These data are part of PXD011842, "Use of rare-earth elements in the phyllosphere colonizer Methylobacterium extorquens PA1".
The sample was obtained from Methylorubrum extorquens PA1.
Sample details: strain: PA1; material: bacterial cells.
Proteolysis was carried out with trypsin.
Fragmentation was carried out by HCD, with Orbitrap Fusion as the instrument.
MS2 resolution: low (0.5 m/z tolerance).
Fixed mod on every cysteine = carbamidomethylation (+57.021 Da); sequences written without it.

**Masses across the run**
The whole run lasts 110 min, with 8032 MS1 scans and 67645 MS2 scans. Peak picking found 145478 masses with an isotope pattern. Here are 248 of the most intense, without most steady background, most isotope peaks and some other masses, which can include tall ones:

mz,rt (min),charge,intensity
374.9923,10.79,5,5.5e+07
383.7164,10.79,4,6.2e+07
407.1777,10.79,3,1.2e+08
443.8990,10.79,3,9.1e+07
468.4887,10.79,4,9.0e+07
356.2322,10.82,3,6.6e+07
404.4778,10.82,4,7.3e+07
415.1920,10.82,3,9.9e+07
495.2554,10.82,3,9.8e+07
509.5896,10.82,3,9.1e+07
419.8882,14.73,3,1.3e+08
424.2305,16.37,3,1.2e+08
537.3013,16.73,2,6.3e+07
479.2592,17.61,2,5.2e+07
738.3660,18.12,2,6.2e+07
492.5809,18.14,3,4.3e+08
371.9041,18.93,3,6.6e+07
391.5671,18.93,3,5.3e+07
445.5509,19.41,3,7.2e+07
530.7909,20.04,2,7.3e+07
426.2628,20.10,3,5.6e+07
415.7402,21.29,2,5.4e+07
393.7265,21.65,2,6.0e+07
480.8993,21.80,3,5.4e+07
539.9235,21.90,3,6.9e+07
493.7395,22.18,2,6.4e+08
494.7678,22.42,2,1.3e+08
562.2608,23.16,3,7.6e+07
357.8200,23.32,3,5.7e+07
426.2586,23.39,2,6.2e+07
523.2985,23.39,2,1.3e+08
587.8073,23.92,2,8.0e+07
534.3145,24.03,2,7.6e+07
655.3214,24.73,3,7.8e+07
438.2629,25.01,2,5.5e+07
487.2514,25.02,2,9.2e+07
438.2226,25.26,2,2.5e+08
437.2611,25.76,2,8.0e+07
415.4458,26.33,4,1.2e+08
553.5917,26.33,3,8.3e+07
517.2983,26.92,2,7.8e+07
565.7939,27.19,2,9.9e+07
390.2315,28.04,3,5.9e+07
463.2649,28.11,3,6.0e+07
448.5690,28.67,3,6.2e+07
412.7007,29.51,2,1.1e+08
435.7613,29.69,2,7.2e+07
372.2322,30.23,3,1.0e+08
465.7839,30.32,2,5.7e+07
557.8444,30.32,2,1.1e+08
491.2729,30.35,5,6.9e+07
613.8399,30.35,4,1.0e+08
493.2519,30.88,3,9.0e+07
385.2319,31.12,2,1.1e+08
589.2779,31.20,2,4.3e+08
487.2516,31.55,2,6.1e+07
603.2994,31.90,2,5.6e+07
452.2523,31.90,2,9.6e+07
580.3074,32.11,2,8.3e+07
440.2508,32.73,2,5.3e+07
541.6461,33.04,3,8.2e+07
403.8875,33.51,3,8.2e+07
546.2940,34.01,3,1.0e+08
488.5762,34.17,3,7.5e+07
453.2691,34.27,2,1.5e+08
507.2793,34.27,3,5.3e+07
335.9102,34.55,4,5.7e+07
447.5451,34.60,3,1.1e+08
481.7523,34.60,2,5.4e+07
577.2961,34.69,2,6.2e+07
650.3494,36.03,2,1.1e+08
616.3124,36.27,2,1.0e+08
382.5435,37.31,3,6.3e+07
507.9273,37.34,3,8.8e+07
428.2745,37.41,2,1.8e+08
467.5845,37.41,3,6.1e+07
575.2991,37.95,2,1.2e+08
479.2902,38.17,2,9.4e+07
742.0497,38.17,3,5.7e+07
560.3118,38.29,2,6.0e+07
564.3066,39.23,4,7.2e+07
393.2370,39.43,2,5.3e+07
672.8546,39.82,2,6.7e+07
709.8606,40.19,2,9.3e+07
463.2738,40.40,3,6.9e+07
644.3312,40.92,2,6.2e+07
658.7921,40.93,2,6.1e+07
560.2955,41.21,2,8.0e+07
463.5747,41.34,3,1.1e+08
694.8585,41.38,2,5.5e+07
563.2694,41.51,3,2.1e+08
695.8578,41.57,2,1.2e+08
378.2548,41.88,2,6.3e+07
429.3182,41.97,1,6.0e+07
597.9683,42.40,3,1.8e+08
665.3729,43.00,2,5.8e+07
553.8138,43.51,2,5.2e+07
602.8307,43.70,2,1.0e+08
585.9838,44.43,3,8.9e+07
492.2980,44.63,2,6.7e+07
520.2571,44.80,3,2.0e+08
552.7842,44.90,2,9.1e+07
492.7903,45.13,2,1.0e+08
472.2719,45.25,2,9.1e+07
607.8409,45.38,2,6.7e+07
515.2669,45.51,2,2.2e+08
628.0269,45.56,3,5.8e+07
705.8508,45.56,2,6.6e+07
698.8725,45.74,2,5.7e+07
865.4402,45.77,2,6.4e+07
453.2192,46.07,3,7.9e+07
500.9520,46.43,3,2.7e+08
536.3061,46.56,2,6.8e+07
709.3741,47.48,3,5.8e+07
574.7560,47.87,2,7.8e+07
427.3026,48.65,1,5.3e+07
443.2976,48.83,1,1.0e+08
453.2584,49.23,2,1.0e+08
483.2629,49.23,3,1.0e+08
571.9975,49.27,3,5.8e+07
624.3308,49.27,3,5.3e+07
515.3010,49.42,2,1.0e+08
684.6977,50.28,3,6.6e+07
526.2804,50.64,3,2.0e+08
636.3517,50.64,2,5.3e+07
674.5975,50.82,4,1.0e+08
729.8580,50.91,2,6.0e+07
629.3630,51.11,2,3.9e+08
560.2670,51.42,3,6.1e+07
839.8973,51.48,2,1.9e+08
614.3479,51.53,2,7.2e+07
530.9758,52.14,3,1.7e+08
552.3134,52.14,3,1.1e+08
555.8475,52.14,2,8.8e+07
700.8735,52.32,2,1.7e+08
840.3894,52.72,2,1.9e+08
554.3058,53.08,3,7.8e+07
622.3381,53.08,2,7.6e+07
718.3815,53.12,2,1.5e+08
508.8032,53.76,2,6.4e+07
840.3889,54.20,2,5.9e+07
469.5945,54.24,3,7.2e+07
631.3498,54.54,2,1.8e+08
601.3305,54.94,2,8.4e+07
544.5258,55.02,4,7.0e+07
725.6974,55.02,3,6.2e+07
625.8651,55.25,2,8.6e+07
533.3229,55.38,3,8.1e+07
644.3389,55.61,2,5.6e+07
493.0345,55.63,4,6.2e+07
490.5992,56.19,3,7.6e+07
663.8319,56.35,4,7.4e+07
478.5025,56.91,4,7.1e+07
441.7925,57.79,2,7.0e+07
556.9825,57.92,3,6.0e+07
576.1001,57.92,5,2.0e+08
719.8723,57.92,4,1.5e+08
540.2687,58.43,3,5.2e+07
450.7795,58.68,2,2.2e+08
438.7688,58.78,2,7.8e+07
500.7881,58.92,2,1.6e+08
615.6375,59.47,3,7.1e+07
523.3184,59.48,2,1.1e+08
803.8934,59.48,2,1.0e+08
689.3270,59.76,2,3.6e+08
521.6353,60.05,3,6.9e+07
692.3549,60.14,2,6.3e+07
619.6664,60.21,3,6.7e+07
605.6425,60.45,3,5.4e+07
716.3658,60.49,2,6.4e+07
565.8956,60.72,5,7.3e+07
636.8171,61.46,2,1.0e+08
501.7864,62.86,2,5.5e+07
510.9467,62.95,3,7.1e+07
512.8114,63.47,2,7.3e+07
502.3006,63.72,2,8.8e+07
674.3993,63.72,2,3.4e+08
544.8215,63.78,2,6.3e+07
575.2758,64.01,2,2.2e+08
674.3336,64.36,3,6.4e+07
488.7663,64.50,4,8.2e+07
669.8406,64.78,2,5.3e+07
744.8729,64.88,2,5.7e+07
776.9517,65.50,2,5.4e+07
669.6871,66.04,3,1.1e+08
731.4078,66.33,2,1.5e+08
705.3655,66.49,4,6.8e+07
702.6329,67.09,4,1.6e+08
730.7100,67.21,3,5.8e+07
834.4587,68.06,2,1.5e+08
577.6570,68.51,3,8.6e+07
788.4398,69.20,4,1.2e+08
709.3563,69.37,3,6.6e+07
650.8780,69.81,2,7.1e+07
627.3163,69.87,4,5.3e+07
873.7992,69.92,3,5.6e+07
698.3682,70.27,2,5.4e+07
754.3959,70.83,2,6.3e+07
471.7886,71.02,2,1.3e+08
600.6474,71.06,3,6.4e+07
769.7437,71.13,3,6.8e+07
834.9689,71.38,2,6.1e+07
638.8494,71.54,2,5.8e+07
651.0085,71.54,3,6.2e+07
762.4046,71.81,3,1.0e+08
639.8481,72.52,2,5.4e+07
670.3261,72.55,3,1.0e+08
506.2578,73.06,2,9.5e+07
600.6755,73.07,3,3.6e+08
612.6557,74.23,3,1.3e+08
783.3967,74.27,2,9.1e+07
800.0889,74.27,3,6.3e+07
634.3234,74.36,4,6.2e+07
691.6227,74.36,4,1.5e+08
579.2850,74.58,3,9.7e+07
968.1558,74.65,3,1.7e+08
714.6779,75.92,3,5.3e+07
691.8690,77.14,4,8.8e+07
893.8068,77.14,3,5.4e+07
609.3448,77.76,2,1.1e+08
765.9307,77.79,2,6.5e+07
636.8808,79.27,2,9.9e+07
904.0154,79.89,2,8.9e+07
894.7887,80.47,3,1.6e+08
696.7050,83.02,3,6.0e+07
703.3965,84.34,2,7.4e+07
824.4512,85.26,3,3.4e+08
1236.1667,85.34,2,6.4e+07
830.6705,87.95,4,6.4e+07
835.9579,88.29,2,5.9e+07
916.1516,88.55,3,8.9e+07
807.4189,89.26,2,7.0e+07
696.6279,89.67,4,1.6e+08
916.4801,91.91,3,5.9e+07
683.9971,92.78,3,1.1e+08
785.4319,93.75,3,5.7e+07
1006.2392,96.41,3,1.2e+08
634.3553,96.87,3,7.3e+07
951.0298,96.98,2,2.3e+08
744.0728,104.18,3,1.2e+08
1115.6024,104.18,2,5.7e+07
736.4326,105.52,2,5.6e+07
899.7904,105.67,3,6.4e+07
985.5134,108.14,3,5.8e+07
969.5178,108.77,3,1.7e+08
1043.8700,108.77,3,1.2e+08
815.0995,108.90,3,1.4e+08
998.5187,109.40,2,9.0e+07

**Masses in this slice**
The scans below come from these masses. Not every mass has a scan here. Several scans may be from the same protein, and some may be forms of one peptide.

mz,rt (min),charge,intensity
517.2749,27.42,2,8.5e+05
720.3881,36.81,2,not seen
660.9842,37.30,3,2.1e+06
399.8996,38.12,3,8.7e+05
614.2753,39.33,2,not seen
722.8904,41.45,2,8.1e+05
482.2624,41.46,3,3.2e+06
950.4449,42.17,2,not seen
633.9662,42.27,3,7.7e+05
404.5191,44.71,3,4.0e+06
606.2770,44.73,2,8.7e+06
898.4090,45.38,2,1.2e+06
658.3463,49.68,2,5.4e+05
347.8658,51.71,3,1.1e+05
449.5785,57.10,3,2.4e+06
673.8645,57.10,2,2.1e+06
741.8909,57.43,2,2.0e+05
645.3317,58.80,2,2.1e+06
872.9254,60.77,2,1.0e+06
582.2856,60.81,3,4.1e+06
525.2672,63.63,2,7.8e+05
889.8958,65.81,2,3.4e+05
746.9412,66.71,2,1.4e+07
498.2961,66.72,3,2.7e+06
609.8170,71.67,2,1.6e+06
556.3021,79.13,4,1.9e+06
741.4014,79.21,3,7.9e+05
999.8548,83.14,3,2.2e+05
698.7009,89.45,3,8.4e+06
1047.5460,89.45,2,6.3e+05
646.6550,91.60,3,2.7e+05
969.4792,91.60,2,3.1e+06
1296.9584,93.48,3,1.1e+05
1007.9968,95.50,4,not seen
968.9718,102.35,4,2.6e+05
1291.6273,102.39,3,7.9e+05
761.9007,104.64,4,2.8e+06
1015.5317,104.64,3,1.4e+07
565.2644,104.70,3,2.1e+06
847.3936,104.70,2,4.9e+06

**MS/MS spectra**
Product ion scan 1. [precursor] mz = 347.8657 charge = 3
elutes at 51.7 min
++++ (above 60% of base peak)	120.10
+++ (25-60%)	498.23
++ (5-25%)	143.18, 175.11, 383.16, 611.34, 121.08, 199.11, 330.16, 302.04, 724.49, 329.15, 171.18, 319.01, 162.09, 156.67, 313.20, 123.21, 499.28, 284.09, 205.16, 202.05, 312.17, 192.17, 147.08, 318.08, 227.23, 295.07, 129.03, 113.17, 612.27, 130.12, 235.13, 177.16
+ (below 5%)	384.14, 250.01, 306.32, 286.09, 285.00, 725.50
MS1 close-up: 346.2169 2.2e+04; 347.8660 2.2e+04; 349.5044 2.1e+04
Candidate peptides:
- FGLLLDAHR - very high
From: Bifunctional enzyme IspD/IspF (ispDF, A0AAX3WBI1, Methylorubrum extorquens)
Peak annotations:
175.11 → y1
312.17 → y2
156.67 → y2 2+
383.16 → y3
192.17 → y3 2+
498.23 → y4
611.34 → y5
306.32 → y5 2+
724.49 → y6
205.16 → b2
318.08 → b3
330.16 → b6 2+
177.16 → a2
120.10 → imm. F
384.14 → y3 13C
499.28 → y4 13C
612.27 → y5 13C
725.50 → y6 13C

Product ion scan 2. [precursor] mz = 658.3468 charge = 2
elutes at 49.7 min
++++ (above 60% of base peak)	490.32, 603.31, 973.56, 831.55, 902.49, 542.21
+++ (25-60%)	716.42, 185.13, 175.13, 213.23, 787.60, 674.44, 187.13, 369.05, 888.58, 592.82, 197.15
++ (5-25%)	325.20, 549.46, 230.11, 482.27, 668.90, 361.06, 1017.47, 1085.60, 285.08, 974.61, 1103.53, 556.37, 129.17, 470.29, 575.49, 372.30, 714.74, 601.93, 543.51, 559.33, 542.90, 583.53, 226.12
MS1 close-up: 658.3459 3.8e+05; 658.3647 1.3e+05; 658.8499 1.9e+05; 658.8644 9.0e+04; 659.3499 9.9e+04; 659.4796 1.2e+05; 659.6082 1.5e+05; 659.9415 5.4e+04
Candidate peptides:
- ITQAADLIEADR - very high
From: Bifunctional enzyme IspD/IspF (ispDF, A0AAX3WBI1, Methylorubrum extorquens)
Peak annotations:
175.13 → y1
490.32 → y4
603.31 → y5
716.42 → y6
831.55 → y7
902.49 → y8
973.56 → y9
601.93 → y11 2+
592.82 → y11-H2O 2+
197.15 → b2-H2O
325.20 → b3-H2O
187.13 → a2
974.61 → y9 13C

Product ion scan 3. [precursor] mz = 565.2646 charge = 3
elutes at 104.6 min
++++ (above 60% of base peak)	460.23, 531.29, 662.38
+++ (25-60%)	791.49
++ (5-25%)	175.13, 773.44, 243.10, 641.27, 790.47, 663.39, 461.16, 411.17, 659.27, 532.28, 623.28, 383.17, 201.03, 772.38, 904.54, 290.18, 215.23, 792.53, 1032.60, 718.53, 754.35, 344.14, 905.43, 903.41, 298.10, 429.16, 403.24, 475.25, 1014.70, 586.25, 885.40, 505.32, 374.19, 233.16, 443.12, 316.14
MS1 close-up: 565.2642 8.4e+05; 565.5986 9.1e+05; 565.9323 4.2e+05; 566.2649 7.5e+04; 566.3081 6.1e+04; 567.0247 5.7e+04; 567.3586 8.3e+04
Candidate peptides:
- EADIETMLEMAGLDR - very high
From: DNA-directed RNA polymerase subunit beta (rpoB, A9W8N8, Methylorubrum extorquens)
Peak annotations:
175.13 → y1
290.18 → y2
403.24 → y3
460.23 → y4
531.29 → y5
662.38 → y6
791.49 → y7
904.54 → y8
201.03 → b2
316.14 → b3
429.16 → b4
215.23 → b4 2+
659.27 → b6
790.47 → b7
903.41 → b8
1032.60 → b9
773.44 → y7-H2O
298.10 → b3-H2O
411.17 → b4-H2O
641.27 → b6-H2O
772.38 → b7-H2O
885.40 → b8-H2O
461.16 → y4 13C
532.28 → y5 13C
663.39 → y6 13C
792.53 → y7 13C
905.43 → y8 13C

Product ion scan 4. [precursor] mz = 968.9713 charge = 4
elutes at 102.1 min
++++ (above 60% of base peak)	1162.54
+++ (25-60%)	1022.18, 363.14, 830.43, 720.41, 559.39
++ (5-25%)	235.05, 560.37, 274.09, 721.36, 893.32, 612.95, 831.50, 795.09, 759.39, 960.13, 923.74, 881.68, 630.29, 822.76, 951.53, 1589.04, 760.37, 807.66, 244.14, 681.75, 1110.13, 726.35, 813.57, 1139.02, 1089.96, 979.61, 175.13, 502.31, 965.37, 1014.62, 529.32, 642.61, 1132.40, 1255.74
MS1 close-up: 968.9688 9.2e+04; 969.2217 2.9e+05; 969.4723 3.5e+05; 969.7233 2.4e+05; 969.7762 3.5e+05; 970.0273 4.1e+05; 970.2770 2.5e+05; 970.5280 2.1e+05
Candidate peptides:
- NQDIAPLRAEMEAIYSPSELEGLSDEALAEAGNNVR - high
From: DNA-directed RNA polymerase subunit beta (rpoB, A9W8N8, Methylorubrum extorquens)
Peak annotations:
175.13 → y1
274.09 → y2
502.31 → y4
559.39 → y5
630.29 → y6
759.39 → y7
830.43 → y8
1014.62 → y10
979.61 → b9
720.41 → b13 2+
1255.74 → b23-H2O 2+
951.53 → a9
831.50 → y8 13C

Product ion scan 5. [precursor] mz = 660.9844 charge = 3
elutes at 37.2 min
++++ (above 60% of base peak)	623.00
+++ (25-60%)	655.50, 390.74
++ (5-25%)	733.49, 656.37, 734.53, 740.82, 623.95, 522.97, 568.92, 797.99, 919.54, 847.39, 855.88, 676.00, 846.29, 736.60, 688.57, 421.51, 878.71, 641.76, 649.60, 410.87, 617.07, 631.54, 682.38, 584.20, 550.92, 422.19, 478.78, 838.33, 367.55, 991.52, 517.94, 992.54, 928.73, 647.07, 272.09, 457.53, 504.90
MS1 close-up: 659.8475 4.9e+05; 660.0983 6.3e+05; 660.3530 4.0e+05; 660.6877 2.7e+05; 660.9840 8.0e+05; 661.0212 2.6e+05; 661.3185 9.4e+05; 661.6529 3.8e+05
Candidate peptides:
- DRDDEQTILDRNTYAR - very high
From: DNA-directed RNA polymerase subunit beta (rpoB, A9W8N8, Methylorubrum extorquens)
Peak annotations:
390.74 → y6 2+
504.90 → y8 2+
676.00 → y11 2+
740.82 → y12 2+
797.99 → y13 2+
855.88 → y14 2+
623.00 → y15 3+
272.09 → b2
736.60 → b12 2+
991.52 → y8-NH3

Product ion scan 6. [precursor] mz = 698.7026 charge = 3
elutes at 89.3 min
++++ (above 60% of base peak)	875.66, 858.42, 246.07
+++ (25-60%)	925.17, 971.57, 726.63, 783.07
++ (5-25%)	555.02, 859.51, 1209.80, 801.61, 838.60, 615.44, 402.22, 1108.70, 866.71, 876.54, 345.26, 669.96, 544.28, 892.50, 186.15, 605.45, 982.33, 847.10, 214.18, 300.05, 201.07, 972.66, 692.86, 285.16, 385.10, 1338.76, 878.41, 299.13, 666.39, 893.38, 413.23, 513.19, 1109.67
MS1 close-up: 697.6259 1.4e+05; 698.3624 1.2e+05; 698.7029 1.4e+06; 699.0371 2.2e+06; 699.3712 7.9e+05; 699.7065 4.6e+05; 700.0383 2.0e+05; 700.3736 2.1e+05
Candidate peptides:
- MNVGQILETHLGWAAAGLGR - very high
From: DNA-directed RNA polymerase subunit beta (rpoB, A9W8N8, Methylorubrum extorquens)
Peak annotations:
544.28 → y6
615.44 → y7
801.61 → y8
858.42 → y9
971.57 → y10
1108.70 → y11
555.02 → y11 2+
1209.80 → y12
605.45 → y12 2+
1338.76 → y13
669.96 → y13 2+
726.63 → y14 2+
783.07 → y15 2+
925.17 → y18 2+
982.33 → y19 2+
246.07 → b2
214.18 → y2-H2O
513.19 → b5-NH3
345.26 → y3 or b3
402.22 → y4 or b4
847.10 → y16 2+ or b16 2+
866.71 → b17-H2O 2+ or y17-H2O 2+
875.66 → y17 2+ or b17 2+
692.86 → p-H2O 3+
859.51 → y9 13C
972.66 → y10 13C
1109.67 → y11 13C

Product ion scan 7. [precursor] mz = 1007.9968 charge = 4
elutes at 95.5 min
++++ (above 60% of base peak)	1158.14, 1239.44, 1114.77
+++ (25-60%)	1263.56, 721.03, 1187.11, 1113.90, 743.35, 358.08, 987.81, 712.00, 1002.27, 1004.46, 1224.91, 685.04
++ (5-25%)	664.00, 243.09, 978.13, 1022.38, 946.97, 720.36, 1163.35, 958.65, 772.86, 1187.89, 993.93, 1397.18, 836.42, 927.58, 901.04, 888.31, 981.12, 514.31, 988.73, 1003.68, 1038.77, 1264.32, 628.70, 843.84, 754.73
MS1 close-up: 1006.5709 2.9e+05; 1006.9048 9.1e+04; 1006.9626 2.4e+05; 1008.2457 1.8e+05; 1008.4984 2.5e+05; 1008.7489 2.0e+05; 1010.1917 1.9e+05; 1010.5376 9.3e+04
Candidate peptides:
- NQDIAPLRAEMEAIYSPSELEGLSDEALAEAGNNVRR - high
From: DNA-directed RNA polymerase subunit beta (rpoB, A9W8N8, Methylorubrum extorquens)
Peak annotations:
836.42 → y16 2+
901.04 → y17 2+
1022.38 → y19 2+
1113.90 → y21 2+
743.35 → y21 3+
1163.35 → y32 3+
1187.11 → y33 3+
1224.91 → y34 3+
243.09 → b2
358.08 → b3
685.04 → b12 2+
720.36 → b13 2+
993.93 → b18 2+
514.31 → a5
1239.44 → b11 or y23 2+
1003.68 → p-H2O 4+

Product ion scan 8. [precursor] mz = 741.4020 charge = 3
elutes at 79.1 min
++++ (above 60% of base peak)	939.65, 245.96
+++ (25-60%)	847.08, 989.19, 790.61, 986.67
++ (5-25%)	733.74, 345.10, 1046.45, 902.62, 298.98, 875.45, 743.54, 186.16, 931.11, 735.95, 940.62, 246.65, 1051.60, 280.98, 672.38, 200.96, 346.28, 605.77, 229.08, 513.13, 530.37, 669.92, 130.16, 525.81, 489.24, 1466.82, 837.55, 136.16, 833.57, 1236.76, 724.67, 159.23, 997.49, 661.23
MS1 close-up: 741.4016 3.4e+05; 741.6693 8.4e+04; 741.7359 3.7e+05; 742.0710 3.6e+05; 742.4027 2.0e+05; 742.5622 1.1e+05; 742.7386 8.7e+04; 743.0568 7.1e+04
Relative to scan 6, the neutral mass is about 128.10 Da heavier. Shared peaks include that scan's b2. Shifted by that mass, divided by the ion's charge: scan 6's y6 to 672.38 (y7 here), y7 to 743.54 (y8 here), y13 to 1466.82 (y14 here), y13 2+ to 733.74 (y14 2+ here), y14 2+ to 790.61 (y15 2+ here).
Candidate peptides:
- MNVGQILETHLGWAAAGLGRK - very high
From: DNA-directed RNA polymerase subunit beta (rpoB, A9W8N8, Methylorubrum extorquens)
Peak annotations:
530.37 → y5
672.38 → y7
743.54 → y8
1466.82 → y14
733.74 → y14 2+
790.61 → y15 2+
939.65 → y18 2+
989.19 → y19 2+
1046.45 → y20 2+
245.96 → b2
345.10 → b3
875.45 → b17 2+
130.16 → y1-NH3
229.08 → b2-NH3
847.08 → y16 2+ or b16 2+
986.67 → y10 or b9
1236.76 → y12 or b11
159.23 → imm. W

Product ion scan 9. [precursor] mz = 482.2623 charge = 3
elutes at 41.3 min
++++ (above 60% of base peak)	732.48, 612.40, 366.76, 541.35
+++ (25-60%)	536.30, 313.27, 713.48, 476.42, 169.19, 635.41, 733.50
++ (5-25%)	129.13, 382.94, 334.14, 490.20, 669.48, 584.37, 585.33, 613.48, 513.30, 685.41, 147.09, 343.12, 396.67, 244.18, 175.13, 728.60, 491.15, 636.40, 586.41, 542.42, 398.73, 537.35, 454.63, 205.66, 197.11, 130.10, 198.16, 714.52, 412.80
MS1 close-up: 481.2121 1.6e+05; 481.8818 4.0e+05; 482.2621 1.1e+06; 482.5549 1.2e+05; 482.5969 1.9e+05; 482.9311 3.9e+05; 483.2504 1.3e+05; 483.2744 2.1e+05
Candidate peptides:
- RGVPMATPVFNGAK - very high
From: DNA-directed RNA polymerase subunit beta (rpoB, A9W8N8, Methylorubrum extorquens)
Peak annotations:
147.09 → y1
536.30 → y5
635.41 → y6
732.48 → y7
366.76 → y7 2+
313.27 → b3
205.66 → b4 2+
541.35 → b5
612.40 → b6
713.48 → b7
584.37 → a6
129.13 → a1 or y1-H2O
476.42 → p-H2O 3+
537.35 → y5 13C
542.42 → b5 13C
613.48 → b6 13C
636.40 → y6 13C
714.52 → b7 13C
733.50 → y7 13C

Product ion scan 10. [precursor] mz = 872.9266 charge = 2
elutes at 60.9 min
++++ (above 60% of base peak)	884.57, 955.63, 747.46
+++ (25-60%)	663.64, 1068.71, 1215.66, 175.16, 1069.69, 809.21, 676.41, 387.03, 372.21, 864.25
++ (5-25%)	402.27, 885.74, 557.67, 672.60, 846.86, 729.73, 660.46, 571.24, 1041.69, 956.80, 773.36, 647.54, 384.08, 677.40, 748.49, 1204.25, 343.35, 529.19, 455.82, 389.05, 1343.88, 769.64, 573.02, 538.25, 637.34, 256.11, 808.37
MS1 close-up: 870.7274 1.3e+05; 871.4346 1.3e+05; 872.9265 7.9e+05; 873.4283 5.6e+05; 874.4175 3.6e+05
Candidate peptides:
- GAASDQFLAHACELVR - very high
From: Bifunctional enzyme IspD/IspF (ispDF, A0AAX3WBI1, Methylorubrum extorquens)
Peak annotations:
175.16 → y1
676.41 → y5
747.46 → y6
884.57 → y7
955.63 → y8
1068.71 → y9
1215.66 → y10
1343.88 → y11
672.60 → y11 2+
809.21 → y14 2+
402.27 → b5
677.40 → b7
663.64 → y11-H2O 2+
660.46 → b7-NH3
773.36 → b8-NH3 or y13 2+
864.25 → p-H2O 2+
748.49 → y6 13C
885.74 → y7 13C
956.80 → y8 13C

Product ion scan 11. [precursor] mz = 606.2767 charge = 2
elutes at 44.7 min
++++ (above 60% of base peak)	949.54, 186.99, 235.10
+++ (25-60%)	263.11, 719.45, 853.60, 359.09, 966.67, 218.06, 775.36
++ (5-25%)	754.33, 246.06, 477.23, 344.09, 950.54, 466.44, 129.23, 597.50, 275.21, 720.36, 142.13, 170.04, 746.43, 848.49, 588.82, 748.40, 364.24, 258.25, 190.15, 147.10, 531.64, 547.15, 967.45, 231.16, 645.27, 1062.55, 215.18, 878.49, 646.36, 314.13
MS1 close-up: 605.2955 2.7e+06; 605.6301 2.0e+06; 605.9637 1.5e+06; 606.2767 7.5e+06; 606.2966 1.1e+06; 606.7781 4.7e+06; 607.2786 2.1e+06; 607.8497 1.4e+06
Candidate peptides:
- MMTEIEAMQK - very high
From: DNA-directed RNA polymerase subunit beta (rpoB, A9W8N8, Methylorubrum extorquens)
Peak annotations:
147.10 → y1
275.21 → y2
477.23 → y4
719.45 → y6
848.49 → y7
949.54 → y8
263.11 → b2
364.24 → b3
129.23 → y1-H2O
258.25 → y2-NH3
466.44 → y8-H2O 2+
1062.55 → y9-H2O
246.06 → b2-NH3
235.10 → a2
597.50 → p-H2O 2+
720.36 → y6 13C
950.54 → y8 13C

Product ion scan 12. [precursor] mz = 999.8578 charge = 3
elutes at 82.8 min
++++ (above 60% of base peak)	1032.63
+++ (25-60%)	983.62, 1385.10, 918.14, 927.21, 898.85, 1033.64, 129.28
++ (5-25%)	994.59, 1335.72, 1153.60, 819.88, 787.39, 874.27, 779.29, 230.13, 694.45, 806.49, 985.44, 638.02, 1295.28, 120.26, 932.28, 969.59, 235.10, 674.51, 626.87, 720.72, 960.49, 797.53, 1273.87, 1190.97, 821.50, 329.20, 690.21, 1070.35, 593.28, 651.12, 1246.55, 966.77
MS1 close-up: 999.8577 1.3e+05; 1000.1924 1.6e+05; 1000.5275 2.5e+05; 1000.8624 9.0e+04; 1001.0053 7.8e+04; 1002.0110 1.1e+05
Candidate peptides:
- TKVYEAIVRGDDTFEAGIPESFNVLVK - high
From: DNA-directed RNA polymerase subunit beta (rpoB, A9W8N8, Methylorubrum extorquens)
Peak annotations:
806.49 → y7
1032.63 → y9
1273.87 → y12
969.59 → y18 2+
1153.60 → y21 2+
1385.10 → y25 2+
230.13 → b2
329.20 → b3
898.85 → b16 2+
927.21 → b17 2+
983.62 → b18 2+
674.51 → b12 2+ or b6-H2O
787.39 → b7-H2O or y22-H2O 3+
918.14 → b17-H2O 2+ or b25 3+
960.49 → y18-H2O 2+ or y26-H2O 3+
120.26 → imm. F
1033.64 → y9 13C

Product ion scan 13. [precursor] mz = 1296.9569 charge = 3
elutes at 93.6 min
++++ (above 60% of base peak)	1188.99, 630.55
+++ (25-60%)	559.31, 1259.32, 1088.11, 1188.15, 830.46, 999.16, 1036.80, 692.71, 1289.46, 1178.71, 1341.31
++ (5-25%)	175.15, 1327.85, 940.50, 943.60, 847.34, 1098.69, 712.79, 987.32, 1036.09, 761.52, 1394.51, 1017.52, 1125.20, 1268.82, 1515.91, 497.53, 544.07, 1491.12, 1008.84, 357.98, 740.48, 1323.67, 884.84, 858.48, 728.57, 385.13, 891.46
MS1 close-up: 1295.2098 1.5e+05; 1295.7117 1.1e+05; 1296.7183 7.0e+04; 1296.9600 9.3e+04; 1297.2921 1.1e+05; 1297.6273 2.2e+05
Compared with scan 4, the neutral mass is about 15.99 Da heavier. Shared peaks include scan 4's y1, y5, y6 and y8. Moved by the same mass, divided by the ion's charge: that scan's b13 2+ to 728.57.
Candidate peptides:
- NQDIAPLRAEM(+15.99)EAIYSPSELEGLSDEALAEAGNNVR - high
From: DNA-directed RNA polymerase subunit beta (rpoB, A9W8N8, Methylorubrum extorquens)
Peak annotations:
175.15 → y1
559.31 → y5
630.55 → y6
830.46 → y8
943.60 → y9
1515.91 → y15
987.32 → y19 2+
1036.09 → y20 2+
1491.12 → y28 2+
1259.32 → y35 3+
728.57 → b13 2+
891.46 → b8-NH3
1178.71 → b21-H2O 2+

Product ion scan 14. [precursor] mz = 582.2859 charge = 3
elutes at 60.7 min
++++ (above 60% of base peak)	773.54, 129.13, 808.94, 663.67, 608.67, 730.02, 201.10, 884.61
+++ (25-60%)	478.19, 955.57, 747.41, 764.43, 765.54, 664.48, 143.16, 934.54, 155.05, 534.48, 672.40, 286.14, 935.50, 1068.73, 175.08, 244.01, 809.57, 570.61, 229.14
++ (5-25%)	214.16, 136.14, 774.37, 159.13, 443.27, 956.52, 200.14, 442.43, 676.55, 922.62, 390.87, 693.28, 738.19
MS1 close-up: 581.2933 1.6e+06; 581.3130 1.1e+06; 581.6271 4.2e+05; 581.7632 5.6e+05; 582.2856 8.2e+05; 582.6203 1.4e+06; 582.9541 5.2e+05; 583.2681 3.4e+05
Same neutral mass as scan 10, in a different charge state and at about the same time. Recurring here: scan 10's y1, y5, y6, y7, y8, y9, y11 2+ and y14 2+.
Candidate peptides:
- GAASDQFLAHACELVR - very high
From: Bifunctional enzyme IspD/IspF (ispDF, A0AAX3WBI1, Methylorubrum extorquens)
Peak annotations:
175.08 → y1
676.55 → y5
747.41 → y6
884.61 → y7
955.57 → y8
478.19 → y8 2+
1068.73 → y9
608.67 → y10 2+
672.40 → y11 2+
730.02 → y12 2+
773.54 → y13 2+
808.94 → y14 2+
129.13 → b2
200.14 → b3
956.52 → y8 13C

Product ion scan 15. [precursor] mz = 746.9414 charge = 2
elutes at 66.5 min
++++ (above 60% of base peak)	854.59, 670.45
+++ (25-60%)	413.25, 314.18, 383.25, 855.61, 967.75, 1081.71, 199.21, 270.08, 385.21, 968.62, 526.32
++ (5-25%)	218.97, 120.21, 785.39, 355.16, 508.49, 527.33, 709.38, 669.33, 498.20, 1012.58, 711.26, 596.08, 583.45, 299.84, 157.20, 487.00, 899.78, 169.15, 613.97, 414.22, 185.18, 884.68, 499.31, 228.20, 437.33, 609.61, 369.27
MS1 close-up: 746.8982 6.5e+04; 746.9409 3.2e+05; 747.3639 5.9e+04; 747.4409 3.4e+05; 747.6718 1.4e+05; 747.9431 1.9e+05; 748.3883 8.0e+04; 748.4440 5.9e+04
Candidate peptides:
- LAEVLIGQSPIAGPK - high
From: DNA-directed RNA polymerase subunit beta (rpoB, A9W8N8, Methylorubrum extorquens)
Peak annotations:
669.33 → y7
854.59 → y9
967.75 → y10
185.18 → b2
314.18 → b3
413.25 → b4
526.32 → b5
355.16 → y4-NH3
157.20 → a2
385.21 → a4
414.22 → b4 13C
855.61 → y9 13C
968.62 → y10 13C

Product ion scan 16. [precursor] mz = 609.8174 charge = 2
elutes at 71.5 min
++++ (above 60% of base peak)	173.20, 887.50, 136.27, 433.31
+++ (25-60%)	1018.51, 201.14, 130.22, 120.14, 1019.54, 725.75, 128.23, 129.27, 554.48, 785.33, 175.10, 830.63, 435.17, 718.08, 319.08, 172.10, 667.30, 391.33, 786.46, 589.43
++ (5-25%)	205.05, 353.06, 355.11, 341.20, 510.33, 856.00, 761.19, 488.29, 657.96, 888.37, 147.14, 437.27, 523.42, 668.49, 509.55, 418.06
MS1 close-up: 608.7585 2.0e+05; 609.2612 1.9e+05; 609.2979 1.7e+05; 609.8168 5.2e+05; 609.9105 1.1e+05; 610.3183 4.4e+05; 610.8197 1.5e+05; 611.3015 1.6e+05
Candidate peptides:
- VTMGYIYMLK - very high
From: DNA-directed RNA polymerase subunit beta (rpoB, A9W8N8, Methylorubrum extorquens)
Peak annotations:
147.14 → y1
391.33 → y3
554.48 → y4
667.30 → y5
830.63 → y6
887.50 → y7
1018.51 → y8
201.14 → b2
173.20 → a2
136.27 → imm. Y
888.37 → y7 13C
1019.54 → y8 13C

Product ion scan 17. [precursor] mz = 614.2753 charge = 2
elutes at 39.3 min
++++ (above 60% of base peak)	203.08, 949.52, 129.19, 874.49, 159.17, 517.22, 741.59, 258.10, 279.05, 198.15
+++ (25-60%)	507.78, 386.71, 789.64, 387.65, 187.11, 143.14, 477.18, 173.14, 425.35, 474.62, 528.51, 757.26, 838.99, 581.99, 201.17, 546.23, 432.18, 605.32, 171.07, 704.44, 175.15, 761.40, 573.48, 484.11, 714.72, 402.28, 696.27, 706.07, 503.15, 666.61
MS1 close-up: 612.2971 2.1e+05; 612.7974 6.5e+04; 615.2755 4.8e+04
Candidate peptides:
- M(+15.99)MTEIEAMQK - very low
- MM(+15.99)TEIEAMQK - very low
From: DNA-directed RNA polymerase subunit beta (rpoB, A9W8N8, Methylorubrum extorquens), if the peptide is right
Peak annotations (first sequence):
477.18 → y4
949.52 → y8
279.05 → b2
605.32 → p-H2O 2+

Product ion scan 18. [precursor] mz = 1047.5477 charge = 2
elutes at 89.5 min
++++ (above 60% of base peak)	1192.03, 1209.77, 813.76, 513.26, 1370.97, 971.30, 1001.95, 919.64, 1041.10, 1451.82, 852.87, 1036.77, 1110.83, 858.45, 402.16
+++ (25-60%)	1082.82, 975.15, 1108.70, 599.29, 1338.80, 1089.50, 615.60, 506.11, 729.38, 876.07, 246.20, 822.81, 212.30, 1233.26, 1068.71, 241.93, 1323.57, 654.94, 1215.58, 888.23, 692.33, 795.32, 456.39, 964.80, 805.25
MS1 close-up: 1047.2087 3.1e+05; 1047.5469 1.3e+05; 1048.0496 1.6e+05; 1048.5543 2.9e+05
The same neutral mass as scan 6, at another charge and at about the same time. The peaks in common include scan 6's b2, y7, y9, y10, y11, y12 and y13.
Candidate peptides:
- MNVGQILETHLGWAAAGLGR - high
From: DNA-directed RNA polymerase subunit beta (rpoB, A9W8N8, Methylorubrum extorquens)
Peak annotations:
615.60 → y7
858.45 → y9
971.30 → y10
1108.70 → y11
1209.77 → y12
1338.80 → y13
1451.82 → y14
246.20 → b2
513.26 → b5-NH3
402.16 → b4 or y4

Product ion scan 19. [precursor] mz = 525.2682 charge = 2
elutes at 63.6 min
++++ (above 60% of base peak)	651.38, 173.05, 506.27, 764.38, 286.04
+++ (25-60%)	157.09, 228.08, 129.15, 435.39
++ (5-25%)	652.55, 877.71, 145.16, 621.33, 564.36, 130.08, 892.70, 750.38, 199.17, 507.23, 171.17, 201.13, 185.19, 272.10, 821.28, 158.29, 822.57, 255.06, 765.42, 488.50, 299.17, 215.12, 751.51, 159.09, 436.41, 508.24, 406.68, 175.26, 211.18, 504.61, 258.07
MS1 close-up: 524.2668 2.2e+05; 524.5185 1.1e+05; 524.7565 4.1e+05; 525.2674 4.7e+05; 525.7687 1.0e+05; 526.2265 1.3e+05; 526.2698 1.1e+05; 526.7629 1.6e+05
Candidate peptides:
- (+43.01)-EIISEYPR - high
From: DNA-directed RNA polymerase subunit beta (rpoB, A9W8N8, Methylorubrum extorquens)
Peak annotations:
175.26 → y1
272.10 → y2
435.39 → y3
564.36 → y4
651.38 → y5
764.38 → y6
877.71 → y7
173.05 → b1
286.04 → b2
157.09 → y1-H2O
145.16 → a1
258.07 → a2
436.41 → y3 13C
652.55 → y5 13C
765.42 → y6 13C

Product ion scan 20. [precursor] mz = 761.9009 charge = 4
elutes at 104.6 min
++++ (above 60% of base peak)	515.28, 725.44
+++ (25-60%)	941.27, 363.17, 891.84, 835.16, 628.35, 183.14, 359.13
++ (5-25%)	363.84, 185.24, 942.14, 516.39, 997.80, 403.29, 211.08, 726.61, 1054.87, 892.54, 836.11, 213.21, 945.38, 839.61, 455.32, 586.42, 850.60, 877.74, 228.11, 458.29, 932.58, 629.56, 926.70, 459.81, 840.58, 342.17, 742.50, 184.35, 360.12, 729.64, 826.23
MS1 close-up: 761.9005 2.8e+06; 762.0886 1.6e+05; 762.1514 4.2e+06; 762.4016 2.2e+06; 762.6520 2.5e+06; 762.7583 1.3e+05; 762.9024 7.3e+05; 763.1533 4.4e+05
Candidate peptides:
- IVPIEDMPFLEDGTHADIVLNPLGVPSR - high
From: DNA-directed RNA polymerase subunit beta (rpoB, A9W8N8, Methylorubrum extorquens)
Peak annotations:
359.13 → y3
458.29 → y4
515.28 → y5
628.35 → y6
725.44 → y7
363.17 → y7 2+
839.61 → y8
213.21 → b2
941.27 → b17 2+
997.80 → b18 2+
342.17 → y3-NH3
185.24 → a2
360.12 → y3 13C
516.39 → y5 13C
726.61 → y7 13C
840.58 → y8 13C

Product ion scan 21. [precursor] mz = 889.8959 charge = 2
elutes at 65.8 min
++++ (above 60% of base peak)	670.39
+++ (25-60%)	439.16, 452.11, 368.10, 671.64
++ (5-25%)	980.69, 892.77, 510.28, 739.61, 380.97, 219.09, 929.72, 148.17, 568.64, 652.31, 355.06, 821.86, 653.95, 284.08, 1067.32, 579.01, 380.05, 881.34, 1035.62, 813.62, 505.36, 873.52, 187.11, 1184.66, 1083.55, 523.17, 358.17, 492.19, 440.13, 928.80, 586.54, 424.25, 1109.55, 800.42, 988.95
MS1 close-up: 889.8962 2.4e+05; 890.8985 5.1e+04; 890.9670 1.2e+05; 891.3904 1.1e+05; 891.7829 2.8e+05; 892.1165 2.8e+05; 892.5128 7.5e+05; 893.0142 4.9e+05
Candidate peptides:
- (-17.03)-QQQAANDQIEPPADAAE - very high
From: DNA-directed RNA polymerase subunit beta (rpoB, A9W8N8, Methylorubrum extorquens)
Peak annotations:
148.17 → y1
219.09 → y2
670.39 → y7
368.10 → b3
439.16 → b4
510.28 → b5
739.61 → b7
980.69 → b9
1109.55 → b10
652.31 → y7-H2O
492.19 → b5-H2O
440.13 → b4 13C

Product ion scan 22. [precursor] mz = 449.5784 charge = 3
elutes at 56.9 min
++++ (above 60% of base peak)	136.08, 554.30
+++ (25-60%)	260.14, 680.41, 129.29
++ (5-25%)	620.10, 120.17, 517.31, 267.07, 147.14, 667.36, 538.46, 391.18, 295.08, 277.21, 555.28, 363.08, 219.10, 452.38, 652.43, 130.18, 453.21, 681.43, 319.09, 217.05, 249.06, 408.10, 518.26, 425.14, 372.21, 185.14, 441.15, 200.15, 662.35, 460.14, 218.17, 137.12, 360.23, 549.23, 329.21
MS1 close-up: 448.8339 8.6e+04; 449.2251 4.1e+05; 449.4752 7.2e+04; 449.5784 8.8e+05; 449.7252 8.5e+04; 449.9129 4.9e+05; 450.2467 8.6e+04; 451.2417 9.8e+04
Compared with scan 16, this peptide measures about 128.09 Da heavier. Shared peaks include that scan's y1, y3, y4 and y5. Shifted by that mass: that scan's b2 to 329.21 (b3 here).
Candidate peptides:
- KVTMGYIYMLK - very high
From: DNA-directed RNA polymerase subunit beta (rpoB, A9W8N8, Methylorubrum extorquens)
Peak annotations:
147.14 → y1
260.14 → y2
391.18 → y3
554.30 → y4
667.36 → y5
329.21 → b3
460.14 → b4
517.31 → b5
680.41 → b6
662.35 → b6-H2O
200.15 → a2
136.08 → imm. Y
518.26 → b5 13C
555.28 → y4 13C
681.43 → b6 13C

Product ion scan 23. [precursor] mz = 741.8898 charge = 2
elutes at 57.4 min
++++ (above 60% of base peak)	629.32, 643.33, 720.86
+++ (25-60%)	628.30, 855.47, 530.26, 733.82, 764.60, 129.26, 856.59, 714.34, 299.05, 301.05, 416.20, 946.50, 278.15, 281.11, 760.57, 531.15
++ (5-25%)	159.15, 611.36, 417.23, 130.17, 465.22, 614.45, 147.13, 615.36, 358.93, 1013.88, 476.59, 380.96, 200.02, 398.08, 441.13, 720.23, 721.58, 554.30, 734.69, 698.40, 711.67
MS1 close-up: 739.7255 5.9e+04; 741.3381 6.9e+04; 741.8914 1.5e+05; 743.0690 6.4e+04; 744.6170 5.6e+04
Candidate peptides:
- (+43.01)-LQRGDELPPGVMK - very low
From: DNA-directed RNA polymerase subunit beta (rpoB, A9W8N8, Methylorubrum extorquens), if the peptide is right
Peak annotations:
147.13 → y1
278.15 → y2
628.30 → y6
441.13 → b3
855.47 → b7
416.20 → y4-H2O
611.36 → y6-NH3
129.26 → a1 or y1-H2O
733.82 → p-NH3 2+
856.59 → b7 13C

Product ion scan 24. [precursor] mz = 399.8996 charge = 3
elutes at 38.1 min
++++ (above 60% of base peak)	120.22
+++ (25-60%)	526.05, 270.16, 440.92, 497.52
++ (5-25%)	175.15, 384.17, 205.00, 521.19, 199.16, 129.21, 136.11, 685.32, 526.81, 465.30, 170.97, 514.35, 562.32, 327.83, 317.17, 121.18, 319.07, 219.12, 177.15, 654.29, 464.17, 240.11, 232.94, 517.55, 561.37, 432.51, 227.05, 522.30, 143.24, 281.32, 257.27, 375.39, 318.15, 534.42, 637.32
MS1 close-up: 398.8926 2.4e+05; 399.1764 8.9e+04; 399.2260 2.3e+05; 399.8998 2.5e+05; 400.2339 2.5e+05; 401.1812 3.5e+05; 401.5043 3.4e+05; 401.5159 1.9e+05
Relative to scan 1, this peptide measures about 156.10 Da heavier. Recurring here: scan 1's b2 and y1. Shifted by that mass, divided by the ion's charge: scan 1's y3 2+ to 270.16 (y4 2+ here), y4 to 654.29 (y5 here), y5 2+ to 384.17 (y6 2+ here).
Candidate peptides:
- FGLLLDAHRR - very high
From: Bifunctional enzyme IspD/IspF (ispDF, A0AAX3WBI1, Methylorubrum extorquens)
Peak annotations:
175.15 → y1
270.16 → y4 2+
654.29 → y5
327.83 → y5 2+
384.17 → y6 2+
440.92 → y7 2+
497.52 → y8 2+
526.05 → y9 2+
205.00 → b2
521.19 → y4-H2O
177.15 → a2
120.22 → imm. F

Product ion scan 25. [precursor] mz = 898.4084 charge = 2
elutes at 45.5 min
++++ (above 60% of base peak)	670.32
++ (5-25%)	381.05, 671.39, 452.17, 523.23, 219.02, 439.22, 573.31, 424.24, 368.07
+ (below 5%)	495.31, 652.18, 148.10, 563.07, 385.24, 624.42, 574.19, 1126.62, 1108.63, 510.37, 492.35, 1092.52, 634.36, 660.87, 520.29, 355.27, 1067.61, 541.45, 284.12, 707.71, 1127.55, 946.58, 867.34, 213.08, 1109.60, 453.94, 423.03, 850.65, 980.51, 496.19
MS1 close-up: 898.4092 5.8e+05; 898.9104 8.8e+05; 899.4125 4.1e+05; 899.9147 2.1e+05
Compared with scan 21, the neutral mass is about 17.03 Da heavier. The peaks in common include that scan's y1, y2 and y7. Moved by the same mass: that scan's b3 to 385.24, b10 to 1126.62.
Candidate peptides:
- QQQAANDQIEPPADAAE - high
From: DNA-directed RNA polymerase subunit beta (rpoB, A9W8N8, Methylorubrum extorquens)
Peak annotations:
148.10 → y1
219.02 → y2
573.31 → y6
670.32 → y7
385.24 → b3
1126.62 → b10
368.07 → b3-NH3
439.22 → b4-NH3
510.37 → b5-NH3
624.42 → b6-NH3
867.34 → b8-NH3
980.51 → b9-NH3
1108.63 → b10-H2O
671.39 → y7 13C
1127.55 → b10 13C

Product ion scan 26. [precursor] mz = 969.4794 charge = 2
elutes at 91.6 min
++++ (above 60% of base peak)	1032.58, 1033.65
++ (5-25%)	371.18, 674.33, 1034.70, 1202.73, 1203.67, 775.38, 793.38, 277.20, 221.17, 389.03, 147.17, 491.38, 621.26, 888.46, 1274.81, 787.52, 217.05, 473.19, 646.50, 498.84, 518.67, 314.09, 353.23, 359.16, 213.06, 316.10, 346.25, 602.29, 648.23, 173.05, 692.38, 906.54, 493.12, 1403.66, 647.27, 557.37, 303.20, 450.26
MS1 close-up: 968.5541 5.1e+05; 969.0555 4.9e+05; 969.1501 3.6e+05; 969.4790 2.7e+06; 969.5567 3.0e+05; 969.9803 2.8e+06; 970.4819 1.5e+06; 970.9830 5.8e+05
Candidate peptides:
- GDDTFEAGIPESFNVLVK - high
From: DNA-directed RNA polymerase subunit beta (rpoB, A9W8N8, Methylorubrum extorquens)
Peak annotations:
147.17 → y1
359.16 → y3
1032.58 → y9
1202.73 → y11
173.05 → b2
389.03 → b4
793.38 → b8
906.54 → b9
371.18 → b4-H2O
648.23 → b6-NH3
775.38 → b8-H2O
888.46 → b9-H2O
1033.65 → y9 13C
1203.67 → y11 13C

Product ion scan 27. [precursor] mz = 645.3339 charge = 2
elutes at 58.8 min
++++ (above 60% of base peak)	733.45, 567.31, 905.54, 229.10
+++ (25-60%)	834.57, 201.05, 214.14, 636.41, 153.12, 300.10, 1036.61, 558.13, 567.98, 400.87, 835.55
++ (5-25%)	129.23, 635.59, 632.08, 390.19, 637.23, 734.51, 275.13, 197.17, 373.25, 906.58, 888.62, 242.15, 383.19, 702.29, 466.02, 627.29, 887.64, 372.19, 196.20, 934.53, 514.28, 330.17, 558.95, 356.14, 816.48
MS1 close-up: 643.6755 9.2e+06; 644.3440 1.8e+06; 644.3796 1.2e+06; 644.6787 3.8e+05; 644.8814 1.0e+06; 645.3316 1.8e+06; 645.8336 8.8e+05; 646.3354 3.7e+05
Candidate peptides:
- GVPMATPVFN(+0.98)GAK - very high
From: DNA-directed RNA polymerase subunit beta (rpoB, A9W8N8, Methylorubrum extorquens)
Peak annotations:
275.13 → y3
390.19 → y4
733.45 → y7
834.57 → y8
905.54 → y9
1036.61 → y10
567.31 → y11 2+
372.19 → y4-H2O
373.25 → y4-NH3
816.48 → y8-H2O
129.23 → a2 or y1-H2O
734.51 → y7 13C
835.55 → y8 13C
906.58 → y9 13C

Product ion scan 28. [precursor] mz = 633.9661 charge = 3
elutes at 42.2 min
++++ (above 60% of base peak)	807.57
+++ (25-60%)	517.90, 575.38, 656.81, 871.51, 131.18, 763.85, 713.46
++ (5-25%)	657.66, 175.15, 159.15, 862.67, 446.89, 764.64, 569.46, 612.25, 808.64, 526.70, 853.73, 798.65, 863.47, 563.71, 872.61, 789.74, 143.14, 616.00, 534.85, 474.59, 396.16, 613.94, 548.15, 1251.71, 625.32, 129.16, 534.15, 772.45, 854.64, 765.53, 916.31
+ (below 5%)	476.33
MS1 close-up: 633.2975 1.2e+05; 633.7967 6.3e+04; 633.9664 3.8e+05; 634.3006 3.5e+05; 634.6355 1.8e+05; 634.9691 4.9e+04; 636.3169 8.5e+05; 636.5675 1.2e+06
Candidate peptides:
- SAQSTLYDGRTGEPFDR - very high
From: DNA-directed RNA polymerase subunit beta (rpoB, A9W8N8, Methylorubrum extorquens)
Peak annotations:
175.15 → y1
534.15 → y4
517.90 → y9 2+
575.38 → y10 2+
656.81 → y11 2+
713.46 → y12 2+
763.85 → y13 2+
807.57 → y14 2+
871.51 → y15 2+
159.15 → b2
798.65 → y14-H2O 2+
131.18 → a2

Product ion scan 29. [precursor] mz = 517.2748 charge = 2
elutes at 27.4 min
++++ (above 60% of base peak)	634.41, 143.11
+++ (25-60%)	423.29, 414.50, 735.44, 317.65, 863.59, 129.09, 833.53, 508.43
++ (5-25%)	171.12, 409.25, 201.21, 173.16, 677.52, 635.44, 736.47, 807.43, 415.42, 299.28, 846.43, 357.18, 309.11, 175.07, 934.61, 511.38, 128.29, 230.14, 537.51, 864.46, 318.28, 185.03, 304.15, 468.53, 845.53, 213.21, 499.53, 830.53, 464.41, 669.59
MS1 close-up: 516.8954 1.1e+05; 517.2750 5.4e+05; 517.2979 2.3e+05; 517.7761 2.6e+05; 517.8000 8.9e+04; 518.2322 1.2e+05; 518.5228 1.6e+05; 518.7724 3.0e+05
Candidate peptides:
- AVQTPQSFR - very high
From: a variant or close relative of Bifunctional enzyme IspD/IspF (ispDF, A0AAX3WBI1, Methylorubrum extorquens)
Peak annotations:
175.07 → y1
409.25 → y3
537.51 → y4
634.41 → y5
317.65 → y5 2+
735.44 → y6
863.59 → y7
171.12 → b2
299.28 → b3
304.15 → y2-H2O
845.53 → y7-H2O
846.43 → y7-NH3
143.11 → a2
508.43 → p-H2O 2+
635.44 → y5 13C
736.47 → y6 13C
864.46 → y7 13C

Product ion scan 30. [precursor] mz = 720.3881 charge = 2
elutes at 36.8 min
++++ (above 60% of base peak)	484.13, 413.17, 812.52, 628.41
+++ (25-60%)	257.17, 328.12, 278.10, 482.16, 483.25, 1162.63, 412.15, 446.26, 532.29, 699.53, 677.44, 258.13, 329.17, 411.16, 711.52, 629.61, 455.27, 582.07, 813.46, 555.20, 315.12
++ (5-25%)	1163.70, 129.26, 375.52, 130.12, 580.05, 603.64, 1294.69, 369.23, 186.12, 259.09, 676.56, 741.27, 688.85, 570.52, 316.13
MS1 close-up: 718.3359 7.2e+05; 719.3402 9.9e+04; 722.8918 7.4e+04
Candidate peptides:
- LQRGDELPPGVMK - very high
From: DNA-directed RNA polymerase subunit beta (rpoB, A9W8N8, Methylorubrum extorquens)
Peak annotations:
278.10 → y2
628.41 → y6
315.12 → y6 2+
741.27 → y7
455.27 → b4
570.52 → b5
699.53 → b6
812.52 → b7
532.29 → b10 2+
1162.63 → b11
582.07 → b11 2+
129.26 → y1-H2O
711.52 → p-H2O 2+
813.46 → b7 13C
1163.70 → b11 13C

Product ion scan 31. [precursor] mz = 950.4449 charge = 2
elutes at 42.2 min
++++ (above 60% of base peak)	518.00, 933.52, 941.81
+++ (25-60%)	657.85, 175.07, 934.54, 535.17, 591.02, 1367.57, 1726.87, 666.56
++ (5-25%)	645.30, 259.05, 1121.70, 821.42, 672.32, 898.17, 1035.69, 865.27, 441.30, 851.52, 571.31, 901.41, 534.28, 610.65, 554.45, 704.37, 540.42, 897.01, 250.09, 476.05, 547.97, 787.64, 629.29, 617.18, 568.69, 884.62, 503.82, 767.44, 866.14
Same neutral mass as scan 28, in a different charge state and at about the same time. Recurring here: scan 28's y1, y4 and y9 2+.
Candidate peptides:
- SAQSTLYDGRTGEPFDR - high
From: DNA-directed RNA polymerase subunit beta (rpoB, A9W8N8, Methylorubrum extorquens)
Peak annotations:
175.07 → y1
534.28 → y4
821.42 → y7
518.00 → y9 2+
540.42 → b10 2+
591.02 → b11 2+
645.30 → y5-H2O
704.37 → y12-H2O 2+
898.17 → y16-H2O 2+
571.31 → b6-NH3
259.05 → a3
941.81 → p-H2O 2+

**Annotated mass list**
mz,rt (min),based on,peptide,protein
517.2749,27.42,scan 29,AVQTPQSFR,a variant or close relative of ispDF
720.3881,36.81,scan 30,LQRGDELPPGVMK,rpoB
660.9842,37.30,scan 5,DRDDEQTILDRNTYAR,rpoB
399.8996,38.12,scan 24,FGLLLDAHRR,ispDF
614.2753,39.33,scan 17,M(+15.99)MTEIEAMQK (only a guess),"rpoB, if the peptide is right"
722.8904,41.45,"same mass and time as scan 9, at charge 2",RGVPMATPVFNGAK,rpoB
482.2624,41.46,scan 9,RGVPMATPVFNGAK,rpoB
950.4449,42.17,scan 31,SAQSTLYDGRTGEPFDR,rpoB
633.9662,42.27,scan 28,SAQSTLYDGRTGEPFDR,rpoB
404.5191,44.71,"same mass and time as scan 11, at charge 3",MMTEIEAMQK,rpoB
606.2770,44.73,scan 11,MMTEIEAMQK,rpoB
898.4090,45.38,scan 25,QQQAANDQIEPPADAAE,rpoB
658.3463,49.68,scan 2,ITQAADLIEADR,ispDF
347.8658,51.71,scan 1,FGLLLDAHR,ispDF
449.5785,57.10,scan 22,KVTMGYIYMLK,rpoB
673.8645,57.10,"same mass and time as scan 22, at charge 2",KVTMGYIYMLK,rpoB
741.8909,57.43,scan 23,(+43.01)-LQRGDELPPGVMK (only a guess),"rpoB, if the peptide is right"
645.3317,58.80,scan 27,GVPMATPVFN(+0.98)GAK,rpoB
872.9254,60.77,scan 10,GAASDQFLAHACELVR,ispDF
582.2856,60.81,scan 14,GAASDQFLAHACELVR,ispDF
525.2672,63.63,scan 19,(+43.01)-EIISEYPR,rpoB
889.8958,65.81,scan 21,(-17.03)-QQQAANDQIEPPADAAE,rpoB
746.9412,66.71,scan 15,LAEVLIGQSPIAGPK,rpoB
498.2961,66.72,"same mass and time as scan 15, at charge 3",LAEVLIGQSPIAGPK,rpoB
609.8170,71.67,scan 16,VTMGYIYMLK,rpoB
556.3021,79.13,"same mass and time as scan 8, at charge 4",MNVGQILETHLGWAAAGLGRK,rpoB
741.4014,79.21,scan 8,MNVGQILETHLGWAAAGLGRK,rpoB
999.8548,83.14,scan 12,TKVYEAIVRGDDTFEAGIPESFNVLVK,rpoB
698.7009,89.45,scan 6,MNVGQILETHLGWAAAGLGR,rpoB
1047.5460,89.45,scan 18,MNVGQILETHLGWAAAGLGR,rpoB
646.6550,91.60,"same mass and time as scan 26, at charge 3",GDDTFEAGIPESFNVLVK,rpoB
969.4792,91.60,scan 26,GDDTFEAGIPESFNVLVK,rpoB
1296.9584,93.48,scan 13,NQDIAPLRAEM(+15.99)EAIYSPSELEGLSDEALAEAGNNVR,rpoB
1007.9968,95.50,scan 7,NQDIAPLRAEMEAIYSPSELEGLSDEALAEAGNNVRR,rpoB
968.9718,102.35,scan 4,NQDIAPLRAEMEAIYSPSELEGLSDEALAEAGNNVR,rpoB
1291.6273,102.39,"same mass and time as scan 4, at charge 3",NQDIAPLRAEMEAIYSPSELEGLSDEALAEAGNNVR,rpoB
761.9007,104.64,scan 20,IVPIEDMPFLEDGTHADIVLNPLGVPSR,rpoB
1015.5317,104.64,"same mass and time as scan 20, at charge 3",IVPIEDMPFLEDGTHADIVLNPLGVPSR,rpoB
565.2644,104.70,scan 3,EADIETMLEMAGLDR,rpoB
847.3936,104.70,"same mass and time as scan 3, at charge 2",EADIETMLEMAGLDR,rpoB

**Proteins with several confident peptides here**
- Scans 1, 2, 10, 14, 24 and 29: 5 peptides of Bifunctional enzyme IspD/IspF (ispDF, A0AAX3WBI1, Methylorubrum extorquens) or of its close relatives.
- Scans 3, 4, 5, 6, 7, 8, 9, 11, 12, 13, 15, 16, 18, 19, 20, 21, 22, 25, 26, 27, 28, 30 and 31: 19 peptides of DNA-directed RNA polymerase subunit beta (rpoB, A9W8N8, Methylorubrum extorquens). These scans cover residues 966-996, 1007-1014, 1027-1036, 1056-1068, 1099-1147, 1158-1250, 1318-1344 and 1360-1376 of its 1376 residues. Scans 17 and 23 may belong here too.